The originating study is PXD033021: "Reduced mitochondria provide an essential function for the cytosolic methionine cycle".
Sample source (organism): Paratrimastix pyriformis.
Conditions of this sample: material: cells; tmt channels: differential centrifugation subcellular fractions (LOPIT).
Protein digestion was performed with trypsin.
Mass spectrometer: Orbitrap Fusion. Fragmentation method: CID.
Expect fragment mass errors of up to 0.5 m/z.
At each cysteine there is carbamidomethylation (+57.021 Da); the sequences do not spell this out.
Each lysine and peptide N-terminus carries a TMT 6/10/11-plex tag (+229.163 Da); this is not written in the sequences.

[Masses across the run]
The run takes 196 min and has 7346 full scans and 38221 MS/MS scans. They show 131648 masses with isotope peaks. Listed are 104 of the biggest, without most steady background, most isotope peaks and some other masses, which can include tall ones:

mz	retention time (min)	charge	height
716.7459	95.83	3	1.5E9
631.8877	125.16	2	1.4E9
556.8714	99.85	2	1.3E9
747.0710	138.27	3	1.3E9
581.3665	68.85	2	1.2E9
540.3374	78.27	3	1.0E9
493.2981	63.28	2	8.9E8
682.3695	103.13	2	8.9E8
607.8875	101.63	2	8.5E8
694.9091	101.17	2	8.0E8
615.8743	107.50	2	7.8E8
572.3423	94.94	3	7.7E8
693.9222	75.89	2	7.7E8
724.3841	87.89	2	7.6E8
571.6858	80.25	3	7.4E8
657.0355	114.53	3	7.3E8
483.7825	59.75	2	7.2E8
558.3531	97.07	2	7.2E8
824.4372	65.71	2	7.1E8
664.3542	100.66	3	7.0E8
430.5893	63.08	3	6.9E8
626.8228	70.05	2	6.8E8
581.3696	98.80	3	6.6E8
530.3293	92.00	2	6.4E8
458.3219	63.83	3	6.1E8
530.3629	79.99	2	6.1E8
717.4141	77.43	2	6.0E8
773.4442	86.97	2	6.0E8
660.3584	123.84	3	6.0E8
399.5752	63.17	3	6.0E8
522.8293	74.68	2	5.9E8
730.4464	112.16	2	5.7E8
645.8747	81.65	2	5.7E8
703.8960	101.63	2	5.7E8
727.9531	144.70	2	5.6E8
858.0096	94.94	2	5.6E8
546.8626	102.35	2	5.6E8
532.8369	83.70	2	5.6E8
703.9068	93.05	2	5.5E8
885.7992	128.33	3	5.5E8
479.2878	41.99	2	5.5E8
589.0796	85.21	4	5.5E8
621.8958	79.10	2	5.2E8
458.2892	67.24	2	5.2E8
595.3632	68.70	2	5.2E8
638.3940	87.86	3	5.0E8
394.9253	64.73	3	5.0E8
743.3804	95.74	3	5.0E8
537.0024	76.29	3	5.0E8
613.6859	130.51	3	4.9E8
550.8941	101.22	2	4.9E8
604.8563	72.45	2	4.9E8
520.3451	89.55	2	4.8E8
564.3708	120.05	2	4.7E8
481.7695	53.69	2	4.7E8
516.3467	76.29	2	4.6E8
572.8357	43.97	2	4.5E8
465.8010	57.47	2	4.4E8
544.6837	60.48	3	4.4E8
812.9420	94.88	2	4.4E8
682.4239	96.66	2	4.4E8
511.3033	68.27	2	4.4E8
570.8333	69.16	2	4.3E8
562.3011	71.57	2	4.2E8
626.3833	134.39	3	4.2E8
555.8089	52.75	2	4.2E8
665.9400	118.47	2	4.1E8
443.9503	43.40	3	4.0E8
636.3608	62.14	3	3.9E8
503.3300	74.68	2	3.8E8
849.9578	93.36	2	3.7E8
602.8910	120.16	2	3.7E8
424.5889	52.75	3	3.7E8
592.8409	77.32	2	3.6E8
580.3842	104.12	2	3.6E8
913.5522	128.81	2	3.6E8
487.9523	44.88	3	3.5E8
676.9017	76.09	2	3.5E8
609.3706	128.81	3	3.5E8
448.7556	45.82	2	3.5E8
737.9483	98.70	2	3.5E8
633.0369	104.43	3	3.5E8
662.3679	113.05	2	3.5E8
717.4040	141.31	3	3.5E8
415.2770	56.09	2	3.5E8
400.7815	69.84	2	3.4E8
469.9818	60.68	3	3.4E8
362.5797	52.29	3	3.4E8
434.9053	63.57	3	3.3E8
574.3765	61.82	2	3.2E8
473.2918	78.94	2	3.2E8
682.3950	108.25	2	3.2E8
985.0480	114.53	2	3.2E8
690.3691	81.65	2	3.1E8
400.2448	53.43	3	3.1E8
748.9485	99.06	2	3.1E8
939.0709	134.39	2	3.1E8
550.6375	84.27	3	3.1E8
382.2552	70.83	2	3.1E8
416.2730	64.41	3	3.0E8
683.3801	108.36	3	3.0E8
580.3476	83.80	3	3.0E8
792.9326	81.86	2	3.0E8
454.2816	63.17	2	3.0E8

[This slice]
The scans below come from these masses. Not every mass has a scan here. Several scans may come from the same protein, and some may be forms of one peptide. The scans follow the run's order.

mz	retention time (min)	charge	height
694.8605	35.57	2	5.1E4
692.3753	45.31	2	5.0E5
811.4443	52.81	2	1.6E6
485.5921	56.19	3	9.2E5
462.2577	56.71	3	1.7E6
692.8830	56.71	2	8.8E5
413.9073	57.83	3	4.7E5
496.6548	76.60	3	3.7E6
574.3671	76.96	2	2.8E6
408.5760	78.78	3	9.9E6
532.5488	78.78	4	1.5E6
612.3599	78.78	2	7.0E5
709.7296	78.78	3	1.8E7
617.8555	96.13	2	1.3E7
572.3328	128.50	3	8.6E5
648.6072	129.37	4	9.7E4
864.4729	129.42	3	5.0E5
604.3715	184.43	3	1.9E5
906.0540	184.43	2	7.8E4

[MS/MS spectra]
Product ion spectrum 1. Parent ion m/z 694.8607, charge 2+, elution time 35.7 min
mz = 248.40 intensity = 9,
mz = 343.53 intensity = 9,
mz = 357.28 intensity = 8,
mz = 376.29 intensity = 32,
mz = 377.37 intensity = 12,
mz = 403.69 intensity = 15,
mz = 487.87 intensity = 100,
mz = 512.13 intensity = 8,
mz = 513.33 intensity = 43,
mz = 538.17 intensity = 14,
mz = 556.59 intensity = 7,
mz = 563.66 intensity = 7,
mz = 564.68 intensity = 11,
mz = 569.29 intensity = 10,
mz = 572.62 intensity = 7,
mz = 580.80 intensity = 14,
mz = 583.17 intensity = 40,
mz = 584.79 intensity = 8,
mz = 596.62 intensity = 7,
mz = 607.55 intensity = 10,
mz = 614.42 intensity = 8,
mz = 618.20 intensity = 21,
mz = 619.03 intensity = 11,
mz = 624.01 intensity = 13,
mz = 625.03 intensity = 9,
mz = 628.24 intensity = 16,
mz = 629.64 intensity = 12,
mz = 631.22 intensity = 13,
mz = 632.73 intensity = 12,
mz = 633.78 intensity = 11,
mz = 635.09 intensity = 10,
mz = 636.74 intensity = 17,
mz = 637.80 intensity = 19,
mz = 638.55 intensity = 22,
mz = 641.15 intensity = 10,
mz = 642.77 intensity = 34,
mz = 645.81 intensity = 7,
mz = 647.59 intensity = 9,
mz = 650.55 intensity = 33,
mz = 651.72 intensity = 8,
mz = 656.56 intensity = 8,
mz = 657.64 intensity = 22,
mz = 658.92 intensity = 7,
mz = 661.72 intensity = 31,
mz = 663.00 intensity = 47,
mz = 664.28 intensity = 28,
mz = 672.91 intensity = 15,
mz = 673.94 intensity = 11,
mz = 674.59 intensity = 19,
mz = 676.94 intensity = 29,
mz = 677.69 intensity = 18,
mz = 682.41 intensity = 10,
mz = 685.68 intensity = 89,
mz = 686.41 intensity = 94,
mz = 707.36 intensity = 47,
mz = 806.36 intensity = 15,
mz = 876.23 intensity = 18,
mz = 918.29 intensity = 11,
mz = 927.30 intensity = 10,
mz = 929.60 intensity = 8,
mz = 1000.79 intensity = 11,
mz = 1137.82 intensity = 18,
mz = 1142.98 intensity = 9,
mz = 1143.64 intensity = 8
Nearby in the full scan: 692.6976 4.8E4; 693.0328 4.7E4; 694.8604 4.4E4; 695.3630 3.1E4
Proposed peptide: unassigned

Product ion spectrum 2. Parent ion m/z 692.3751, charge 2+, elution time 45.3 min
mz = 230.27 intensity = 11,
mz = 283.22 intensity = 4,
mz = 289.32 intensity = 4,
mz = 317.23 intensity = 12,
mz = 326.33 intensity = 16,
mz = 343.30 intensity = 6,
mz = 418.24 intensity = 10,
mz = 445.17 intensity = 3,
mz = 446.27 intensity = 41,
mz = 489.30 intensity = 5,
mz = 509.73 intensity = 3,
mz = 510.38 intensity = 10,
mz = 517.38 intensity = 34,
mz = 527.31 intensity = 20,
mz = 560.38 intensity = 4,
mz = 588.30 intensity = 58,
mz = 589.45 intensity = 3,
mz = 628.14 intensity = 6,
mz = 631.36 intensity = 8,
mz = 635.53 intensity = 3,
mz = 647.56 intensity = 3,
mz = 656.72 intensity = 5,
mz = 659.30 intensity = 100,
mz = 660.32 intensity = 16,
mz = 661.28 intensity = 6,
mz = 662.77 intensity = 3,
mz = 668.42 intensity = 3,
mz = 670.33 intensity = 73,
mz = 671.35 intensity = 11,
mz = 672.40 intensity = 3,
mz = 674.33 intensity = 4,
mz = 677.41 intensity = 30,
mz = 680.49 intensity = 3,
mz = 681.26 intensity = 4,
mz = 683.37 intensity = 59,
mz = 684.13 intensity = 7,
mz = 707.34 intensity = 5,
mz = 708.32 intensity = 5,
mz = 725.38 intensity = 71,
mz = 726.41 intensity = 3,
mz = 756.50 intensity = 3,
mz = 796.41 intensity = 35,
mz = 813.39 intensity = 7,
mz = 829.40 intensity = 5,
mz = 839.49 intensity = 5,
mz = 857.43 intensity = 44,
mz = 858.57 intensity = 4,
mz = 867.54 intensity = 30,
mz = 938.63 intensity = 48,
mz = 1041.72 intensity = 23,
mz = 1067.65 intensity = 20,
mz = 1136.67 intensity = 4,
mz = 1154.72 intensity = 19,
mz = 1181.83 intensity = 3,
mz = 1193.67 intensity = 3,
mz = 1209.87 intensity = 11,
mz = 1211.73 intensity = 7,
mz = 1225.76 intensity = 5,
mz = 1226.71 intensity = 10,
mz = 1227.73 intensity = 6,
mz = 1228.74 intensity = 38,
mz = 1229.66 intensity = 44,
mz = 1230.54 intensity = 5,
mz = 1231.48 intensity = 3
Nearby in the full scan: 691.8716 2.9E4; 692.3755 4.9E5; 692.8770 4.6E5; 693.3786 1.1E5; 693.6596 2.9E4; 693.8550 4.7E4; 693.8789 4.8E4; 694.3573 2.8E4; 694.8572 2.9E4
Proposed peptide: SEAAAPTPSPAR (high, 99%)
Source protein: G-patch domain-containing protein (PAPYR_344, A0ABQ8UZT8)
Marked peaks: 289.32 is a1 | 317.23 is b1 | 343.30 is y3 | 418.24 is a2 | 446.27 is b2 | 489.30 is a3 | 510.38 is y5-NH3 | 517.38 is b3 | 527.31 is y5 | 560.38 is a4 | 588.30 is b4 | 589.45 is b4 M+1 | 631.36 is a5 | 659.30 is b5 | 660.32 is b5 M+1 | 683.37 is precursor-H2O++ | 707.34 is y7-H2O | 708.32 is y7-NH3 | 725.38 is y7 | 726.41 is y7 M+1 | 756.50 is b6 | 796.41 is y8 | 839.49 is b7-H2O | 857.43 is b7 | 858.57 is b7 M+1 | 867.54 is y9 | 938.63 is y10 | 1041.72 is b9 | 1067.65 is y11

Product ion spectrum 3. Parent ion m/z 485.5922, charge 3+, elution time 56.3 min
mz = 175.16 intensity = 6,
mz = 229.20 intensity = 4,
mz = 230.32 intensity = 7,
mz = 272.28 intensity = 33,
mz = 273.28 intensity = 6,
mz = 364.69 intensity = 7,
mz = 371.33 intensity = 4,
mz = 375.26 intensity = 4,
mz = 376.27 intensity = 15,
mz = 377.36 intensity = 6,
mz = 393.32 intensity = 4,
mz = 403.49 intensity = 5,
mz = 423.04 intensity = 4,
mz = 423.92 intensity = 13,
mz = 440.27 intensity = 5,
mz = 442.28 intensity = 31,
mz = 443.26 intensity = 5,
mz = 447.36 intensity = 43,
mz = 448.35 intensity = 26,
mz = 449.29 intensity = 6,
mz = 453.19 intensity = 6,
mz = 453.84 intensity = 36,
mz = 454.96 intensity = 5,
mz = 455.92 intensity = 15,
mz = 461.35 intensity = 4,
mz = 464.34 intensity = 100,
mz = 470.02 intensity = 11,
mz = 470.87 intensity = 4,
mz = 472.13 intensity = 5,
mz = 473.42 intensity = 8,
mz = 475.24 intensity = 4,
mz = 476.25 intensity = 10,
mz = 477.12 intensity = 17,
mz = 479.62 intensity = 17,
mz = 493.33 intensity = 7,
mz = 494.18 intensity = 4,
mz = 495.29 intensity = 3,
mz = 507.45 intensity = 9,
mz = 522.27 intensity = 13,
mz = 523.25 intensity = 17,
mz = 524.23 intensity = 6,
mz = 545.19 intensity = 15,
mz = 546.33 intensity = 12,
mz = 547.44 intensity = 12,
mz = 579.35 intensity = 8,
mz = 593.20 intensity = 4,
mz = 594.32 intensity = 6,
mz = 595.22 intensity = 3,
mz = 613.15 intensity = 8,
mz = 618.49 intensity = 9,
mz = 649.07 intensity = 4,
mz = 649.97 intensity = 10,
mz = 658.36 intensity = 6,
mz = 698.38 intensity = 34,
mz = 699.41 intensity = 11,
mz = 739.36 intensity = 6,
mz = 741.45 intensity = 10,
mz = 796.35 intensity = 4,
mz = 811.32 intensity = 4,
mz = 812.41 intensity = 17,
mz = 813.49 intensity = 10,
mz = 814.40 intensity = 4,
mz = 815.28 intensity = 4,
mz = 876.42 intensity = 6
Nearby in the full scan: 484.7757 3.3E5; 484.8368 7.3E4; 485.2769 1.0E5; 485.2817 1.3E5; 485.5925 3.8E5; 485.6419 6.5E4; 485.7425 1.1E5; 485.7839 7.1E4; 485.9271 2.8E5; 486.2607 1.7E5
Proposed peptide: EADIM(+15.99)AHPLGR (fairly high, 95%)
Source protein: 26S proteasome non-ATPase regulatory subunit 2 (PAPYR_8540, A0ABQ8UAF9)
Marked peaks: 175.16 is y1 | 442.28 is y4 | 443.26 is y4 M+1 | 455.92 is y8++ | 479.62 is precursor-H2O+++ | 507.45 is b7++ | 545.19 is b3 | 579.35 is y5 | 658.36 is b4 | 876.42 is b6

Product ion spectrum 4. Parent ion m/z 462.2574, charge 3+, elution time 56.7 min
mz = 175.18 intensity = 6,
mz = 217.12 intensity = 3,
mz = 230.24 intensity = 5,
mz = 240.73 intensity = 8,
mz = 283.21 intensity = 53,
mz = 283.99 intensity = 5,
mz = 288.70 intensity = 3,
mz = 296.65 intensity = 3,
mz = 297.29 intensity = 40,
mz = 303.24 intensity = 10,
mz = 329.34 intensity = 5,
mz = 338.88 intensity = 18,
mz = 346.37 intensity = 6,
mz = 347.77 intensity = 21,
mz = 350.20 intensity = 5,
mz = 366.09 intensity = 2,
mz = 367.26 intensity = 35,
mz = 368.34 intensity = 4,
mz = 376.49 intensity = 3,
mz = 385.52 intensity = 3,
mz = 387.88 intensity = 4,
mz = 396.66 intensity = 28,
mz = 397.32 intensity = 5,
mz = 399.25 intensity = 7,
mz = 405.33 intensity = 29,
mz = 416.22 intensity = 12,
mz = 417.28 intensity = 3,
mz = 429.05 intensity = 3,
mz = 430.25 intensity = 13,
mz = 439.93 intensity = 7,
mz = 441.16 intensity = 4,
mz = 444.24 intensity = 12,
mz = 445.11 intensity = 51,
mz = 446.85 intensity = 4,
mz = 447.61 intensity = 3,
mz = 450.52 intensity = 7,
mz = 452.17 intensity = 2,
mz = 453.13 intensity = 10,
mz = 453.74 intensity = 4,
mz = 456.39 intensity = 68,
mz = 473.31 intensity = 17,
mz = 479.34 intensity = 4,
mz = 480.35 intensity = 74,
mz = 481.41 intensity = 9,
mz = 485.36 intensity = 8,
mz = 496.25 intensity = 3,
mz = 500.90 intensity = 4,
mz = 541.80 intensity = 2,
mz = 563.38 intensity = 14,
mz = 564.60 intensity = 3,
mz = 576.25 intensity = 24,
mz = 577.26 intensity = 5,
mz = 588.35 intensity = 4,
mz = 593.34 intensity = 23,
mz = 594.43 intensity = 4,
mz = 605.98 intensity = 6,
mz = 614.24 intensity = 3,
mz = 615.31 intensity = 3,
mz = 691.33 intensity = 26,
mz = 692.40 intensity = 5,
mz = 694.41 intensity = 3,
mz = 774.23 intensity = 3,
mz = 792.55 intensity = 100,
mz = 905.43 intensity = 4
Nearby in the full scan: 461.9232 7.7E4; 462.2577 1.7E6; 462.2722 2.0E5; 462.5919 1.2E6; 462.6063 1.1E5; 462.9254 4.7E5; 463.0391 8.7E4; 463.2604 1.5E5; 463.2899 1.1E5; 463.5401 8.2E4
Proposed peptide: HIITDCIQR (high, 99%)
Source protein: Uncharacterized protein (PAPYR_10929, A0ABQ8U7J3)
Marked peaks: 175.18 is y1 | 288.70 is y4++ | 297.29 is b3++ | 303.24 is y2 | 338.88 is b4-H2O++ | 346.37 is y5++ | 347.77 is b4++ | 367.26 is b1 | 368.34 is b1 M+1 | 396.66 is y6++ | 399.25 is y3-NH3 | 405.33 is b5++ | 416.22 is y3 | 417.28 is y3 M+1 | 444.24 is y7-H2O++ | 453.13 is y7++ | 456.39 is precursor-H2O+++ | 480.35 is b2 | 481.41 is b2 M+1 | 485.36 is b6++ | 541.80 is b7++ | 576.25 is y4 | 577.26 is y4 M+1 | 593.34 is b3 | 594.43 is b3 M+1 | 605.98 is b8++ | 691.33 is y5 | 692.40 is y5 M+1 | 694.41 is b4 | 792.55 is y6 | 905.43 is y7

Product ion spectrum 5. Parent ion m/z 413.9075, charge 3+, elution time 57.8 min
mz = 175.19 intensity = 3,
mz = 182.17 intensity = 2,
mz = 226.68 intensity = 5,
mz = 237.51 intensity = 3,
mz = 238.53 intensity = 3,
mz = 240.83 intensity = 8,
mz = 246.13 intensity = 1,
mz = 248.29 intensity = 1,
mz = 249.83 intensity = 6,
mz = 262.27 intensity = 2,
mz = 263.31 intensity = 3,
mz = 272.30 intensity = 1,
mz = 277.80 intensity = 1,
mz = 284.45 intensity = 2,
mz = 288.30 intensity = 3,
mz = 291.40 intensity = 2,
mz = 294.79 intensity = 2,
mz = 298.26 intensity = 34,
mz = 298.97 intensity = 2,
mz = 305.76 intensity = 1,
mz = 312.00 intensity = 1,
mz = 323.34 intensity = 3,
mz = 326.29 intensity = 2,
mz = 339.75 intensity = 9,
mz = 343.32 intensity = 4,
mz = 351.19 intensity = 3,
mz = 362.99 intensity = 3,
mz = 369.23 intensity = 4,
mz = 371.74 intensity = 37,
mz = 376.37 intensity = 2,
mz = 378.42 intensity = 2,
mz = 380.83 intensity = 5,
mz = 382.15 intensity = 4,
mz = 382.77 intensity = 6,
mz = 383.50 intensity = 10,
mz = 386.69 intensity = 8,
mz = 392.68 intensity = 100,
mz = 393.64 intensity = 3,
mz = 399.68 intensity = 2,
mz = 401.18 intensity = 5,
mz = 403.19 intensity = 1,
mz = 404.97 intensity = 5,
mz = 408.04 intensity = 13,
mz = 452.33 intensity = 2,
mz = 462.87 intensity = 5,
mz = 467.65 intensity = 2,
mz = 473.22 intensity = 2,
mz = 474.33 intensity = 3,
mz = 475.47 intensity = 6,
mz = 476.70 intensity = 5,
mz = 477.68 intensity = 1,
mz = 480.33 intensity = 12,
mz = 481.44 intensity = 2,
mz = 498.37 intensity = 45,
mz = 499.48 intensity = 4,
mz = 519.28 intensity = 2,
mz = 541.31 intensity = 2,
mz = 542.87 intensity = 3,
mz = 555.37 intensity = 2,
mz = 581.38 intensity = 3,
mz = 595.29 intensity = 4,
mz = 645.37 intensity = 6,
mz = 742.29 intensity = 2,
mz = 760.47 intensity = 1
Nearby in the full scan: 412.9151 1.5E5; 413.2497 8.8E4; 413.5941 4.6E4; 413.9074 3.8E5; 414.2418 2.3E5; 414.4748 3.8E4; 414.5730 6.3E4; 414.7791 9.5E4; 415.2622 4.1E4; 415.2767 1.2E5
Proposed peptide: LHDM(+15.99)PLIR (high, 99%)
Source protein: 26S proteasome non-ATPase regulatory subunit 2 (PAPYR_8540, A0ABQ8UAF9)
Marked peaks: 175.19 is y1 | 240.83 is b2++ | 249.83 is y4++ | 288.30 is y2 | 298.26 is b3++ | 323.34 is y5++ | 343.32 is b1 | 371.74 is b4++ | 380.83 is y6++ | 408.04 is precursor-H2O+++ | 480.33 is b2 | 481.44 is b2 M+1 | 498.37 is y4 | 499.48 is y4 M+1 | 595.29 is b3 | 645.37 is y5

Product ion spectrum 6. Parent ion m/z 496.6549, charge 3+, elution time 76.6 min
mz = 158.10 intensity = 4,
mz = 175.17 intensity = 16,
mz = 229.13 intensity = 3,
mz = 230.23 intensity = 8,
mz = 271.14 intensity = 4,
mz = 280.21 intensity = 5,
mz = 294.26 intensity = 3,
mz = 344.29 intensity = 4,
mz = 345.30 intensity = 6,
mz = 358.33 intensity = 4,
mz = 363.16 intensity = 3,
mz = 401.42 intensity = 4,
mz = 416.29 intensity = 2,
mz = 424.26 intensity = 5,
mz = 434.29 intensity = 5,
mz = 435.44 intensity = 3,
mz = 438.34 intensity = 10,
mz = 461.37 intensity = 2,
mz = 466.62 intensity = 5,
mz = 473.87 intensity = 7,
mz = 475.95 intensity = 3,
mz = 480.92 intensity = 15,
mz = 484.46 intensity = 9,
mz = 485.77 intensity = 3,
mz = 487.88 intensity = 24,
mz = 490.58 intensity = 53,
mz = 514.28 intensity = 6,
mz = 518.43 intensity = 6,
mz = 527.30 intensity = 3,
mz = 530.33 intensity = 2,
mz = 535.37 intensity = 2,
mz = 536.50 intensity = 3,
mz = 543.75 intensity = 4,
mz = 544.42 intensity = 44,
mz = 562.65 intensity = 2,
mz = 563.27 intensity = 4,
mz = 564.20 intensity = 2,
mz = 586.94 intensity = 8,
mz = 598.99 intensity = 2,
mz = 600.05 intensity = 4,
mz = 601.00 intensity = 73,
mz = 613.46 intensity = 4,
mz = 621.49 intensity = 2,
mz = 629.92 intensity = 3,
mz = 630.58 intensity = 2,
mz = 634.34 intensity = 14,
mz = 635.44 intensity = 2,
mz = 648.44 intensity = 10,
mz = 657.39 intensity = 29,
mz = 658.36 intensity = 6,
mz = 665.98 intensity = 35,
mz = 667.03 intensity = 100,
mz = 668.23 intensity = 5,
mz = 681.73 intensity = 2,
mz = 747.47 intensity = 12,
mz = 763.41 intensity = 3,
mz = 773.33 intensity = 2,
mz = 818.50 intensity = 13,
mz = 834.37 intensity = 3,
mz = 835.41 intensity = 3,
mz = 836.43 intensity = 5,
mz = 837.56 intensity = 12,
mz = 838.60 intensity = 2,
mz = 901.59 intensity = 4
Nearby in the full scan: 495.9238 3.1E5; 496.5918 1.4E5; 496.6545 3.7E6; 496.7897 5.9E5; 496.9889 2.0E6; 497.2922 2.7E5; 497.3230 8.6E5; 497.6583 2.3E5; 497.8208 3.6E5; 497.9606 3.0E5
Proposed peptide: KQCVLLLR (high, 98%)
Source protein: 26S proteasome non-ATPase regulatory subunit 2 (PAPYR_8540, A0ABQ8UAF9)
Marked peaks: 175.17 is y1 | 438.34 is b3++ | 487.88 is b4++ | 490.58 is precursor-H2O+++ | 514.28 is y4 | 544.42 is b5++ | 601.00 is b6++ | 613.46 is y5 | 648.44 is b7-H2O++ | 657.39 is b7++ | 773.33 is y6 | 901.59 is y7

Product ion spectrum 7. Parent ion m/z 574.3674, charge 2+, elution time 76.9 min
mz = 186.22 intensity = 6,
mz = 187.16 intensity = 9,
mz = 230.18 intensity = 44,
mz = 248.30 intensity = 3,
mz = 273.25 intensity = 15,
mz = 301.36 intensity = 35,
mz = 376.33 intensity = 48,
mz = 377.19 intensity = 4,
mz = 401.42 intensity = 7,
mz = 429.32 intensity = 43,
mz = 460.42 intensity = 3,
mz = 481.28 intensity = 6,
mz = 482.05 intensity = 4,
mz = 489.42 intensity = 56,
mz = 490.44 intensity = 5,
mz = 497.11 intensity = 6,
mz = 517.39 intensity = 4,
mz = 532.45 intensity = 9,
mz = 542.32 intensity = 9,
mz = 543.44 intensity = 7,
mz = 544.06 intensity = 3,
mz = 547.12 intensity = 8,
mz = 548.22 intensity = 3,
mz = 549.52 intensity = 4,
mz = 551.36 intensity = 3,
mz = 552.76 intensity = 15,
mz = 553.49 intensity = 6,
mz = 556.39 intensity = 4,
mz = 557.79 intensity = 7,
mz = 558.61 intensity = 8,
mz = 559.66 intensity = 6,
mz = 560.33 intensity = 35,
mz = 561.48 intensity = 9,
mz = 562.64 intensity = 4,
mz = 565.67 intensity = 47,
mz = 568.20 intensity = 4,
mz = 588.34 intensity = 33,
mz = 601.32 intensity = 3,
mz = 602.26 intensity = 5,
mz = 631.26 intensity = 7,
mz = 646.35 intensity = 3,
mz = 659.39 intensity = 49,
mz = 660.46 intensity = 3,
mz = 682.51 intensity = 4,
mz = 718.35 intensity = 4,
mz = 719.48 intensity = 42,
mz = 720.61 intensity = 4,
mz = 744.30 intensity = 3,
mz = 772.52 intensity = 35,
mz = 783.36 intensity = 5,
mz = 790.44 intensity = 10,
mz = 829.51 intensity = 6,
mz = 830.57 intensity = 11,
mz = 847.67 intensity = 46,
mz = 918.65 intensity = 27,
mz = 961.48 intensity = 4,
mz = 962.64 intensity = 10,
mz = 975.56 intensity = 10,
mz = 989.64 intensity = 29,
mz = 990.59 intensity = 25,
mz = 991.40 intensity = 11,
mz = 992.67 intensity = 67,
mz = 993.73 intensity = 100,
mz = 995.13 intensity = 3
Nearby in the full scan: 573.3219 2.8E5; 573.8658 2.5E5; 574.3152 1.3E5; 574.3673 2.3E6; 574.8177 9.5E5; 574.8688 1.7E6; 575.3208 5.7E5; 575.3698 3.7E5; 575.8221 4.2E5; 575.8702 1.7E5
Proposed peptide: not identified

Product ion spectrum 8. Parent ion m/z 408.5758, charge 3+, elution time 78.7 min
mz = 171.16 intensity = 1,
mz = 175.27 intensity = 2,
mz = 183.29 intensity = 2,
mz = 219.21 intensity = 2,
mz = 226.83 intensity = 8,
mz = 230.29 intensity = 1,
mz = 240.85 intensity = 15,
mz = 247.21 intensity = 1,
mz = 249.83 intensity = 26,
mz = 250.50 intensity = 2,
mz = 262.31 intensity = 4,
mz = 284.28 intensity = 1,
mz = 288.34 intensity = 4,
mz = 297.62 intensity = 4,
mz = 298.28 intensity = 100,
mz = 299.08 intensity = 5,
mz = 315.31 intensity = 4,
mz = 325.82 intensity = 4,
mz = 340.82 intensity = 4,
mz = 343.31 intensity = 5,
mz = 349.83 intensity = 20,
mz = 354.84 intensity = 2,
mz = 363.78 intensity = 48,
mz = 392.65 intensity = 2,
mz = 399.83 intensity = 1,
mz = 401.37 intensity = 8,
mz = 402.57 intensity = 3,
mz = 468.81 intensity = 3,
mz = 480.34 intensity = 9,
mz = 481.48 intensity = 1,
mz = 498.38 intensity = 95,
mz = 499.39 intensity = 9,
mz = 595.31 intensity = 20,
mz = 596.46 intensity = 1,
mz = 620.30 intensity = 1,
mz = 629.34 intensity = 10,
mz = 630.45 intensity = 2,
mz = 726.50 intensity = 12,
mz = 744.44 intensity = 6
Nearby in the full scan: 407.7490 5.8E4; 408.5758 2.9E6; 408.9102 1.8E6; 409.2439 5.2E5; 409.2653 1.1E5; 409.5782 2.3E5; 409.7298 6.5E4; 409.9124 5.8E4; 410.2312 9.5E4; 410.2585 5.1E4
Relative to scan 5, the neutral mass is about 16.00 Da lighter. The peaks in common include that scan's b2, b2++, b3, b3++, y1, y2, y4 and y4++. Moved by the same mass, divided by the ion's charge: scan 5's b4++ to 363.78, y5 to 629.34.
Proposed peptide: LHDMPLIR (high, 99%)
Source protein: 26S proteasome non-ATPase regulatory subunit 2 (PAPYR_8540, A0ABQ8UAF9)
Marked peaks: 175.27 is y1 | 240.85 is b2++ | 249.83 is y4++ | 288.34 is y2 | 298.28 is b3++ | 343.31 is b1 | 363.78 is b4++ | 401.37 is y3 | 468.81 is b6++ | 480.34 is b2 | 481.48 is b2 M+1 | 498.38 is y4 | 499.39 is y4 M+1 | 595.31 is b3 | 596.46 is b3 M+1 | 629.34 is y5 | 630.45 is y5 M+1 | 726.50 is b4 | 744.44 is y6

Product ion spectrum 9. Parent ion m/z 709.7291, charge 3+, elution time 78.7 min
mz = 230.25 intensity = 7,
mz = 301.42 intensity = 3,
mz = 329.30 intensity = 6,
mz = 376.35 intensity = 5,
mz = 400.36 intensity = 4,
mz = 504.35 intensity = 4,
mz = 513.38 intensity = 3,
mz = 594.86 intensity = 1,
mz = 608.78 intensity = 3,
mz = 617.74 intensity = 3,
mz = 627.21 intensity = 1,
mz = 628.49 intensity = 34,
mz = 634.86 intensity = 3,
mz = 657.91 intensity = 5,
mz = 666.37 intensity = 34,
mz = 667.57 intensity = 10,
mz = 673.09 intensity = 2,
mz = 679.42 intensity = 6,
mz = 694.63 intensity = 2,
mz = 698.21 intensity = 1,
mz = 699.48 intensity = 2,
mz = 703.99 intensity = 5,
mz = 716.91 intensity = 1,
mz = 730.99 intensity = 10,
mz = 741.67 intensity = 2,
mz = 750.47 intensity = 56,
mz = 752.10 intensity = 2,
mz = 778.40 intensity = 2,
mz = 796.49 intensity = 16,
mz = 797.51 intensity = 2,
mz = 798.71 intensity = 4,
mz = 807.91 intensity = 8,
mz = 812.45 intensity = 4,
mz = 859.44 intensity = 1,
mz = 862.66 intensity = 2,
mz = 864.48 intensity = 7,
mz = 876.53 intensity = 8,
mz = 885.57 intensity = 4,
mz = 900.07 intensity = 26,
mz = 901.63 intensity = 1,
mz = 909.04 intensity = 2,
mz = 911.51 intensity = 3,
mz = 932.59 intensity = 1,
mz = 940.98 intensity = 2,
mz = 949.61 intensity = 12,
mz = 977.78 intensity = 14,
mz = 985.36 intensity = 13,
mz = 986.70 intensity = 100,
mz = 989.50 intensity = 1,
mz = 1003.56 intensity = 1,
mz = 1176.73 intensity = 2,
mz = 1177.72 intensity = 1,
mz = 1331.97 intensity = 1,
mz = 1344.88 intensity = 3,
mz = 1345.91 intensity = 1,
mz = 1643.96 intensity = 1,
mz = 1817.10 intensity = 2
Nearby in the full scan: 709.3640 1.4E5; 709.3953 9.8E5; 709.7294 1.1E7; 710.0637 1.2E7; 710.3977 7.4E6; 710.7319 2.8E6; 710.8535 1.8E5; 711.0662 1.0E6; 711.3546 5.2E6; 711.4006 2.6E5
Proposed peptide: VALDACKDEYQK (high, 99%)
Source protein: 26S proteasome non-ATPase regulatory subunit 2 (PAPYR_8540, A0ABQ8UAF9)
Marked peaks: 301.42 is a1 | 329.30 is b1 | 376.35 is y1 | 400.36 is b2 | 504.35 is y2 | 513.38 is b3 | 608.78 is b7++ | 628.49 is b4 | 634.86 is y6++ | 666.37 is b8++ | 699.48 is b5 | 703.99 is precursor-H2O+++ | 730.99 is b9++ | 741.67 is y8-H2O++ | 750.47 is y8++ | 778.40 is y4-H2O | 796.49 is y4 | 797.51 is y4 M+1 | 807.91 is y9++ | 812.45 is b10++ | 859.44 is b6 | 864.48 is y10++ | 876.53 is b11++ | 900.07 is y11++ | 911.51 is y5

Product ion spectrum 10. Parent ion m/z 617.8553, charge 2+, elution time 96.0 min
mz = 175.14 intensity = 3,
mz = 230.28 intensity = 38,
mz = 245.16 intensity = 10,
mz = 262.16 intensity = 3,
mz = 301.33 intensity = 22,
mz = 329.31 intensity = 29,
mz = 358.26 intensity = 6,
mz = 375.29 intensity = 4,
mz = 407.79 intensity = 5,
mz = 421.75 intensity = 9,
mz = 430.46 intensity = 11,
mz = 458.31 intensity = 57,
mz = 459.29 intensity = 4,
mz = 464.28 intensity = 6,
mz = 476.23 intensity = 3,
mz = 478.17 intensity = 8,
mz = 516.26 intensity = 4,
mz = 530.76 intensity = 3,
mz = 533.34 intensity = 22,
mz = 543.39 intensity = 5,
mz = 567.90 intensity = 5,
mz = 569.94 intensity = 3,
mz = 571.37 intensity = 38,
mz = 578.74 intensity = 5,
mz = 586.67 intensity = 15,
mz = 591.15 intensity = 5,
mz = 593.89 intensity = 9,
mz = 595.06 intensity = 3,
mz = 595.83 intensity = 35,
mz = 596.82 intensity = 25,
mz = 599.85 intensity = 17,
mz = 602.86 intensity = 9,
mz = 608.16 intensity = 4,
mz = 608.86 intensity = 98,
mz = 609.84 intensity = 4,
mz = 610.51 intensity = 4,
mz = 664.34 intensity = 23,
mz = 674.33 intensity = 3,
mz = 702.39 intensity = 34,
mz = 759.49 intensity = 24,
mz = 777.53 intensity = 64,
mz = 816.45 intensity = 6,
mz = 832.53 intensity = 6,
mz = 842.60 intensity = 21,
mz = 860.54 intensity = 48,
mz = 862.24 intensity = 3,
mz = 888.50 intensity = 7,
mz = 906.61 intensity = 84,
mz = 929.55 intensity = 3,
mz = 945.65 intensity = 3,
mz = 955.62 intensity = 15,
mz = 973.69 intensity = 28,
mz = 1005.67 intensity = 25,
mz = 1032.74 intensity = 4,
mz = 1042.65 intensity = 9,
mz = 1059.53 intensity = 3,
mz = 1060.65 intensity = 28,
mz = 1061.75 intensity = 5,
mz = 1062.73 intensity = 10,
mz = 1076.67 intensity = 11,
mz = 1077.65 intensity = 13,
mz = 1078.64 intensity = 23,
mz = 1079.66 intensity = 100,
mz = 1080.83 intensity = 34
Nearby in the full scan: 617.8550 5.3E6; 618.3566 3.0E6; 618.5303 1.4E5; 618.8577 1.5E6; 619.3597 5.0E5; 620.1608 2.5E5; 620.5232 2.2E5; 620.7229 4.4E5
Proposed peptide: VELMGTLSR (high, 99%)
Source protein: 26S proteasome non-ATPase regulatory subunit 2 (PAPYR_8540, A0ABQ8UAF9)
Marked peaks: 175.14 is y1 | 245.16 is y2-NH3 | 262.16 is y2 | 301.33 is a1 | 329.31 is b1 | 358.26 is y3-NH3 | 375.29 is y3 | 430.46 is a2 | 458.31 is b2 | 476.23 is y4 | 516.26 is y5-NH3 | 533.34 is y5 | 543.39 is a3 | 571.37 is b3 | 608.86 is precursor-H2O++ | 664.34 is y6 | 702.39 is b4 | 759.49 is b5 | 777.53 is y7 | 832.53 is a6 | 842.60 is b6-H2O | 860.54 is b6 | 888.50 is y8-H2O | 906.61 is y8 | 945.65 is a7 | 955.62 is b7-H2O | 973.69 is b7 | 1032.74 is a8 | 1042.65 is b8-H2O | 1060.65 is b8 | 1061.75 is b8 M+1

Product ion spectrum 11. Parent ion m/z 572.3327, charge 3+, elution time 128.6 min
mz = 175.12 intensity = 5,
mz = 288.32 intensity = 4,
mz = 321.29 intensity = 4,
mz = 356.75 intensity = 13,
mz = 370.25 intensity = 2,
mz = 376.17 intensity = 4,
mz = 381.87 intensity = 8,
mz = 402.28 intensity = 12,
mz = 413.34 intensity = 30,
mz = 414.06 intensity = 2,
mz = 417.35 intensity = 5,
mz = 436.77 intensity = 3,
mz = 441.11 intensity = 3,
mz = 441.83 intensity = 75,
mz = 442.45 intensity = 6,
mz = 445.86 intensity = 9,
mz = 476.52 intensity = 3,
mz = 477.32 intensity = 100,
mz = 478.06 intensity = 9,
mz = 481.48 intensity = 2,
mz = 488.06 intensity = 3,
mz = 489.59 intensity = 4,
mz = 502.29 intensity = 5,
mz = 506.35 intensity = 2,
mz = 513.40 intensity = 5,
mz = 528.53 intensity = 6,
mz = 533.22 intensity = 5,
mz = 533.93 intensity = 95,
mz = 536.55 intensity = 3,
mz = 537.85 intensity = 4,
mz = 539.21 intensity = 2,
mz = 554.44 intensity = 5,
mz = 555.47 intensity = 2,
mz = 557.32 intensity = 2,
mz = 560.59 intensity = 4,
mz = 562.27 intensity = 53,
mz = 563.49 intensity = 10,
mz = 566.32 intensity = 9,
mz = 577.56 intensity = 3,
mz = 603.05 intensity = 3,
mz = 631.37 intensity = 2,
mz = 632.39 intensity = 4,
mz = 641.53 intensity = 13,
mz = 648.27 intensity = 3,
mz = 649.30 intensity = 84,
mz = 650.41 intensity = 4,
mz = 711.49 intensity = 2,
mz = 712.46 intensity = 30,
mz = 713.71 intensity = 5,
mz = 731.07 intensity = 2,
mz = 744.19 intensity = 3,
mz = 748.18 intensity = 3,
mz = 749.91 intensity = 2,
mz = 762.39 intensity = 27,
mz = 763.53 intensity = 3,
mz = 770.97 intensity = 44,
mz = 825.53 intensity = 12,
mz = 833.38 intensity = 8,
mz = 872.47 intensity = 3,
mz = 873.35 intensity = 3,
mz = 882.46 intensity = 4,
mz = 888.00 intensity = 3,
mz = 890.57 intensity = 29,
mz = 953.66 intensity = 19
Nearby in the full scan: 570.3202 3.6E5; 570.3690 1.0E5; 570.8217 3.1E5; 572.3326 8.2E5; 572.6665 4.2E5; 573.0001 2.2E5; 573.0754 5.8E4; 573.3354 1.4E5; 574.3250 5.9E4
Proposed peptide: AGGLLALGALSCNIR (high, 99%)
Source protein: 26S proteasome non-ATPase regulatory subunit 2 (PAPYR_8540, A0ABQ8UAF9)
Marked peaks: 175.12 is y1 | 288.32 is y2 | 356.75 is b6++ | 402.28 is y3 | 413.34 is b7++ | 417.35 is y7++ | 441.83 is b8++ | 445.86 is y8++ | 477.32 is b9++ | 502.29 is y9++ | 533.93 is b10++ | 537.85 is y10++ | 562.27 is y4 | 566.32 is precursor-H2O+++ | 631.37 is y5-H2O | 641.53 is b5 | 649.30 is y5 | 650.41 is y5 M+1 | 712.46 is b6 | 762.39 is y6 | 763.53 is y6 M+1 | 770.97 is b14++ | 825.53 is b7 | 833.38 is y7 | 872.47 is y8-H2O | 890.57 is y8 | 953.66 is b9

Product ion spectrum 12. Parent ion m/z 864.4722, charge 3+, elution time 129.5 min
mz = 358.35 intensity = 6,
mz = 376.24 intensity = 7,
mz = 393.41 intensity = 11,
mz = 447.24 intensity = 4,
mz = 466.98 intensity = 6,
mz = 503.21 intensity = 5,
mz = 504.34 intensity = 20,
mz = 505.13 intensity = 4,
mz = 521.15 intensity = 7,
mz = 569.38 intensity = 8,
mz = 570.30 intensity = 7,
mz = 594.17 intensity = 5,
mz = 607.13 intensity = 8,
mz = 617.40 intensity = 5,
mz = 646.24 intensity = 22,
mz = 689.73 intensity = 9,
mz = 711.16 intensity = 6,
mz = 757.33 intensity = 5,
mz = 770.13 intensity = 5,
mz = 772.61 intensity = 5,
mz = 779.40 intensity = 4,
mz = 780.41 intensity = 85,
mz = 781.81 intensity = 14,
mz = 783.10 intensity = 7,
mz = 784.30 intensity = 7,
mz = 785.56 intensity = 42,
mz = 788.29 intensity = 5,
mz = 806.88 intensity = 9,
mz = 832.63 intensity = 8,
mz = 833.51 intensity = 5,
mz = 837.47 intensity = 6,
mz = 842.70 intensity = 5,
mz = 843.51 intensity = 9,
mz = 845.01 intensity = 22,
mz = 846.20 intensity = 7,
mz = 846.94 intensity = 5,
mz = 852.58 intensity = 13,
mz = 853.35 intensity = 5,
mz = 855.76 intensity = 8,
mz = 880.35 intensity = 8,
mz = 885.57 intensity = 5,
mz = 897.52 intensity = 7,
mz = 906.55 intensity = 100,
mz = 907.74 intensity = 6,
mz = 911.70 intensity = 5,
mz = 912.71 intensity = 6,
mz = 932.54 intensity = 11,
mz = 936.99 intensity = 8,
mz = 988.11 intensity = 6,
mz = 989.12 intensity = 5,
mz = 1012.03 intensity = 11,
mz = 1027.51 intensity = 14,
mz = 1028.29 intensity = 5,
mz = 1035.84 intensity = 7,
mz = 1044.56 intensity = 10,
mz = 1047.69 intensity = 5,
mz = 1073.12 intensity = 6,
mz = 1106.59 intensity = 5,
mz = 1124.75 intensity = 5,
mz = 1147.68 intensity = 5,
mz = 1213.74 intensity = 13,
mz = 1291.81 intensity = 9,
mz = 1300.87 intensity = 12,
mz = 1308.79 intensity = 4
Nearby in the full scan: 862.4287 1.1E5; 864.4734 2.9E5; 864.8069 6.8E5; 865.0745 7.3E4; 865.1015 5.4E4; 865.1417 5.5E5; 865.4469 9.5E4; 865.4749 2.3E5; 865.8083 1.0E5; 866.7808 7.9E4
Proposed peptide: QPNPNPPPAASPFDFPALGAK (high, 99%)
Source protein: G-patch domain-containing protein (PAPYR_344, A0ABQ8UZT8)
Marked peaks: 376.24 is y1 | 393.41 is y6++ | 466.98 is y7++ | 504.34 is y3 | 569.38 is b3 | 617.40 is y4 | 646.24 is y10++ | 689.73 is y11++ | 780.41 is b5 | 785.56 is y6 | 906.55 is y16++ | 932.54 is y7 | 988.11 is b17++ | 1012.03 is y18++ | 1044.56 is b18++ | 1047.69 is y8 | 1073.12 is b19++ | 1124.75 is b9-H2O | 1213.74 is b10 | 1291.81 is y10 | 1300.87 is b11

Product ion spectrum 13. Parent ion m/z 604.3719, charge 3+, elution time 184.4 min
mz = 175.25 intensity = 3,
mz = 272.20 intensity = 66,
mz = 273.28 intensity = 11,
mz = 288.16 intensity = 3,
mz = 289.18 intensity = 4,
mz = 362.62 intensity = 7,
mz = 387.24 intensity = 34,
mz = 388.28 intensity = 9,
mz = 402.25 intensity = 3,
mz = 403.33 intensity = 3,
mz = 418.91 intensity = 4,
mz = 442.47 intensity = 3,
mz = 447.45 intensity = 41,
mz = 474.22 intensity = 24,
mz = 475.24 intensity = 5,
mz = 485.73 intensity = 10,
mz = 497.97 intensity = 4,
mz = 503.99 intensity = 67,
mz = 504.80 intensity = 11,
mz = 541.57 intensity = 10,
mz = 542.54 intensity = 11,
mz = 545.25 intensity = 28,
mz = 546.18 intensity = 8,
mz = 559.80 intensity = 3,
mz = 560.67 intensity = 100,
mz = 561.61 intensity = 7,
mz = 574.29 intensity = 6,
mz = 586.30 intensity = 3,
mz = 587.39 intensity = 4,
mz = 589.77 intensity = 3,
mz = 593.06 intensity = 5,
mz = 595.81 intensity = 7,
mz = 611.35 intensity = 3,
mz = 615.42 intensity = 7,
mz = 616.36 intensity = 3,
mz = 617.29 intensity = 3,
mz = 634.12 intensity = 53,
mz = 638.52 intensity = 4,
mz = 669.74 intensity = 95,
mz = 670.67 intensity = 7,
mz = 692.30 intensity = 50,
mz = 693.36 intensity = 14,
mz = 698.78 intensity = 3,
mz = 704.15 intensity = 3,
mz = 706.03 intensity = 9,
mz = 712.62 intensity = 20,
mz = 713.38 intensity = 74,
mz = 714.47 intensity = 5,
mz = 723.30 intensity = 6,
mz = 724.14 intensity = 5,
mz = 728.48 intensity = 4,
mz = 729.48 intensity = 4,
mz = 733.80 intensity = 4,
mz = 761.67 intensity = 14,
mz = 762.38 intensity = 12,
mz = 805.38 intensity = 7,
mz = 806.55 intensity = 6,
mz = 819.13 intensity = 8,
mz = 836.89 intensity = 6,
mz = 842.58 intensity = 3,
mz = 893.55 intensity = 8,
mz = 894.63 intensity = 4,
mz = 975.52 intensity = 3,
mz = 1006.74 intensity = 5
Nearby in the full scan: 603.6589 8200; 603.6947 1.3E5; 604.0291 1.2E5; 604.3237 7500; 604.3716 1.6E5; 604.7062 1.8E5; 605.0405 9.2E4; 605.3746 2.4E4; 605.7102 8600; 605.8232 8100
Proposed peptide: LVPLAIGLLFASDPR (high, 99%)
Source protein: 26S proteasome non-ATPase regulatory subunit 2 (PAPYR_8540, A0ABQ8UAF9)
Marked peaks: 175.25 is y1 | 272.20 is y2 | 387.24 is y3 | 388.28 is y3 M+1 | 403.33 is y7++ | 447.45 is b7++ | 474.22 is y4 | 475.24 is y4 M+1 | 503.99 is b8++ | 545.25 is y5 | 546.18 is y5 M+1 | 560.67 is b9++ | 634.12 is b10++ | 669.74 is b11++ | 692.30 is y6 | 693.36 is y6 M+1 | 713.38 is b12++ | 761.67 is b13-H2O++ | 805.38 is y7 | 819.13 is b14++ | 893.55 is b7 | 894.63 is b7 M+1 | 975.52 is y9 | 1006.74 is b8

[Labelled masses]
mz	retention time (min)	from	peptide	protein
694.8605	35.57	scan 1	unknown	-
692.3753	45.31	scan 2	SEAAAPTPSPAR	G-patch domain-containing protein (A0ABQ8UZT8)
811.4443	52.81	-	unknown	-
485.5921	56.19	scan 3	EADIM(+15.99)AHPLGR	26S proteasome non-ATPase regulatory subunit 2 (A0ABQ8UAF9)
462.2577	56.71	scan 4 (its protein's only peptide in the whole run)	HIITDCIQR	Uncharacterized protein (A0ABQ8U7J3) (rests on one peptide)
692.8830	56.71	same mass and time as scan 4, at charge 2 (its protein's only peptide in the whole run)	HIITDCIQR	Uncharacterized protein (A0ABQ8U7J3) (rests on one peptide)
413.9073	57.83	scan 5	LHDM(+15.99)PLIR	26S proteasome non-ATPase regulatory subunit 2 (A0ABQ8UAF9)
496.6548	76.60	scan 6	KQCVLLLR	26S proteasome non-ATPase regulatory subunit 2 (A0ABQ8UAF9)
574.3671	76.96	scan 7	unknown	-
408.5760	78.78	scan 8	LHDMPLIR	26S proteasome non-ATPase regulatory subunit 2 (A0ABQ8UAF9)
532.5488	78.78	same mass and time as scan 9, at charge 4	VALDACKDEYQK	26S proteasome non-ATPase regulatory subunit 2 (A0ABQ8UAF9)
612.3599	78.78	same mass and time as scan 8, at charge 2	LHDMPLIR	26S proteasome non-ATPase regulatory subunit 2 (A0ABQ8UAF9)
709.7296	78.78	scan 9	VALDACKDEYQK	26S proteasome non-ATPase regulatory subunit 2 (A0ABQ8UAF9)
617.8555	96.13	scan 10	VELMGTLSR	26S proteasome non-ATPase regulatory subunit 2 (A0ABQ8UAF9)
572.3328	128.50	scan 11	AGGLLALGALSCNIR	26S proteasome non-ATPase regulatory subunit 2 (A0ABQ8UAF9)
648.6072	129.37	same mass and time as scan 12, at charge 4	QPNPNPPPAASPFDFPALGAK	G-patch domain-containing protein (A0ABQ8UZT8)
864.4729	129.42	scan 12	QPNPNPPPAASPFDFPALGAK	G-patch domain-containing protein (A0ABQ8UZT8)
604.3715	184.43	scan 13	LVPLAIGLLFASDPR	26S proteasome non-ATPase regulatory subunit 2 (A0ABQ8UAF9)
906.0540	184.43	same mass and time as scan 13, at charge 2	LVPLAIGLLFASDPR	26S proteasome non-ATPase regulatory subunit 2 (A0ABQ8UAF9)

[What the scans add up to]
- Scans 2 and 12: 2 peptides of G-patch domain-containing protein (PAPYR_344, A0ABQ8UZT8). These scans cover residues 886-918 of its 1221 residues.
- Scans 3, 5, 6, 8, 9, 10, 11 and 13: 7 peptides of 26S proteasome non-ATPase regulatory subunit 2 (PAPYR_8540, A0ABQ8UAF9). These scans cover residues 68-95, 236-250, 338-348 and 451-474 of its 916 residues.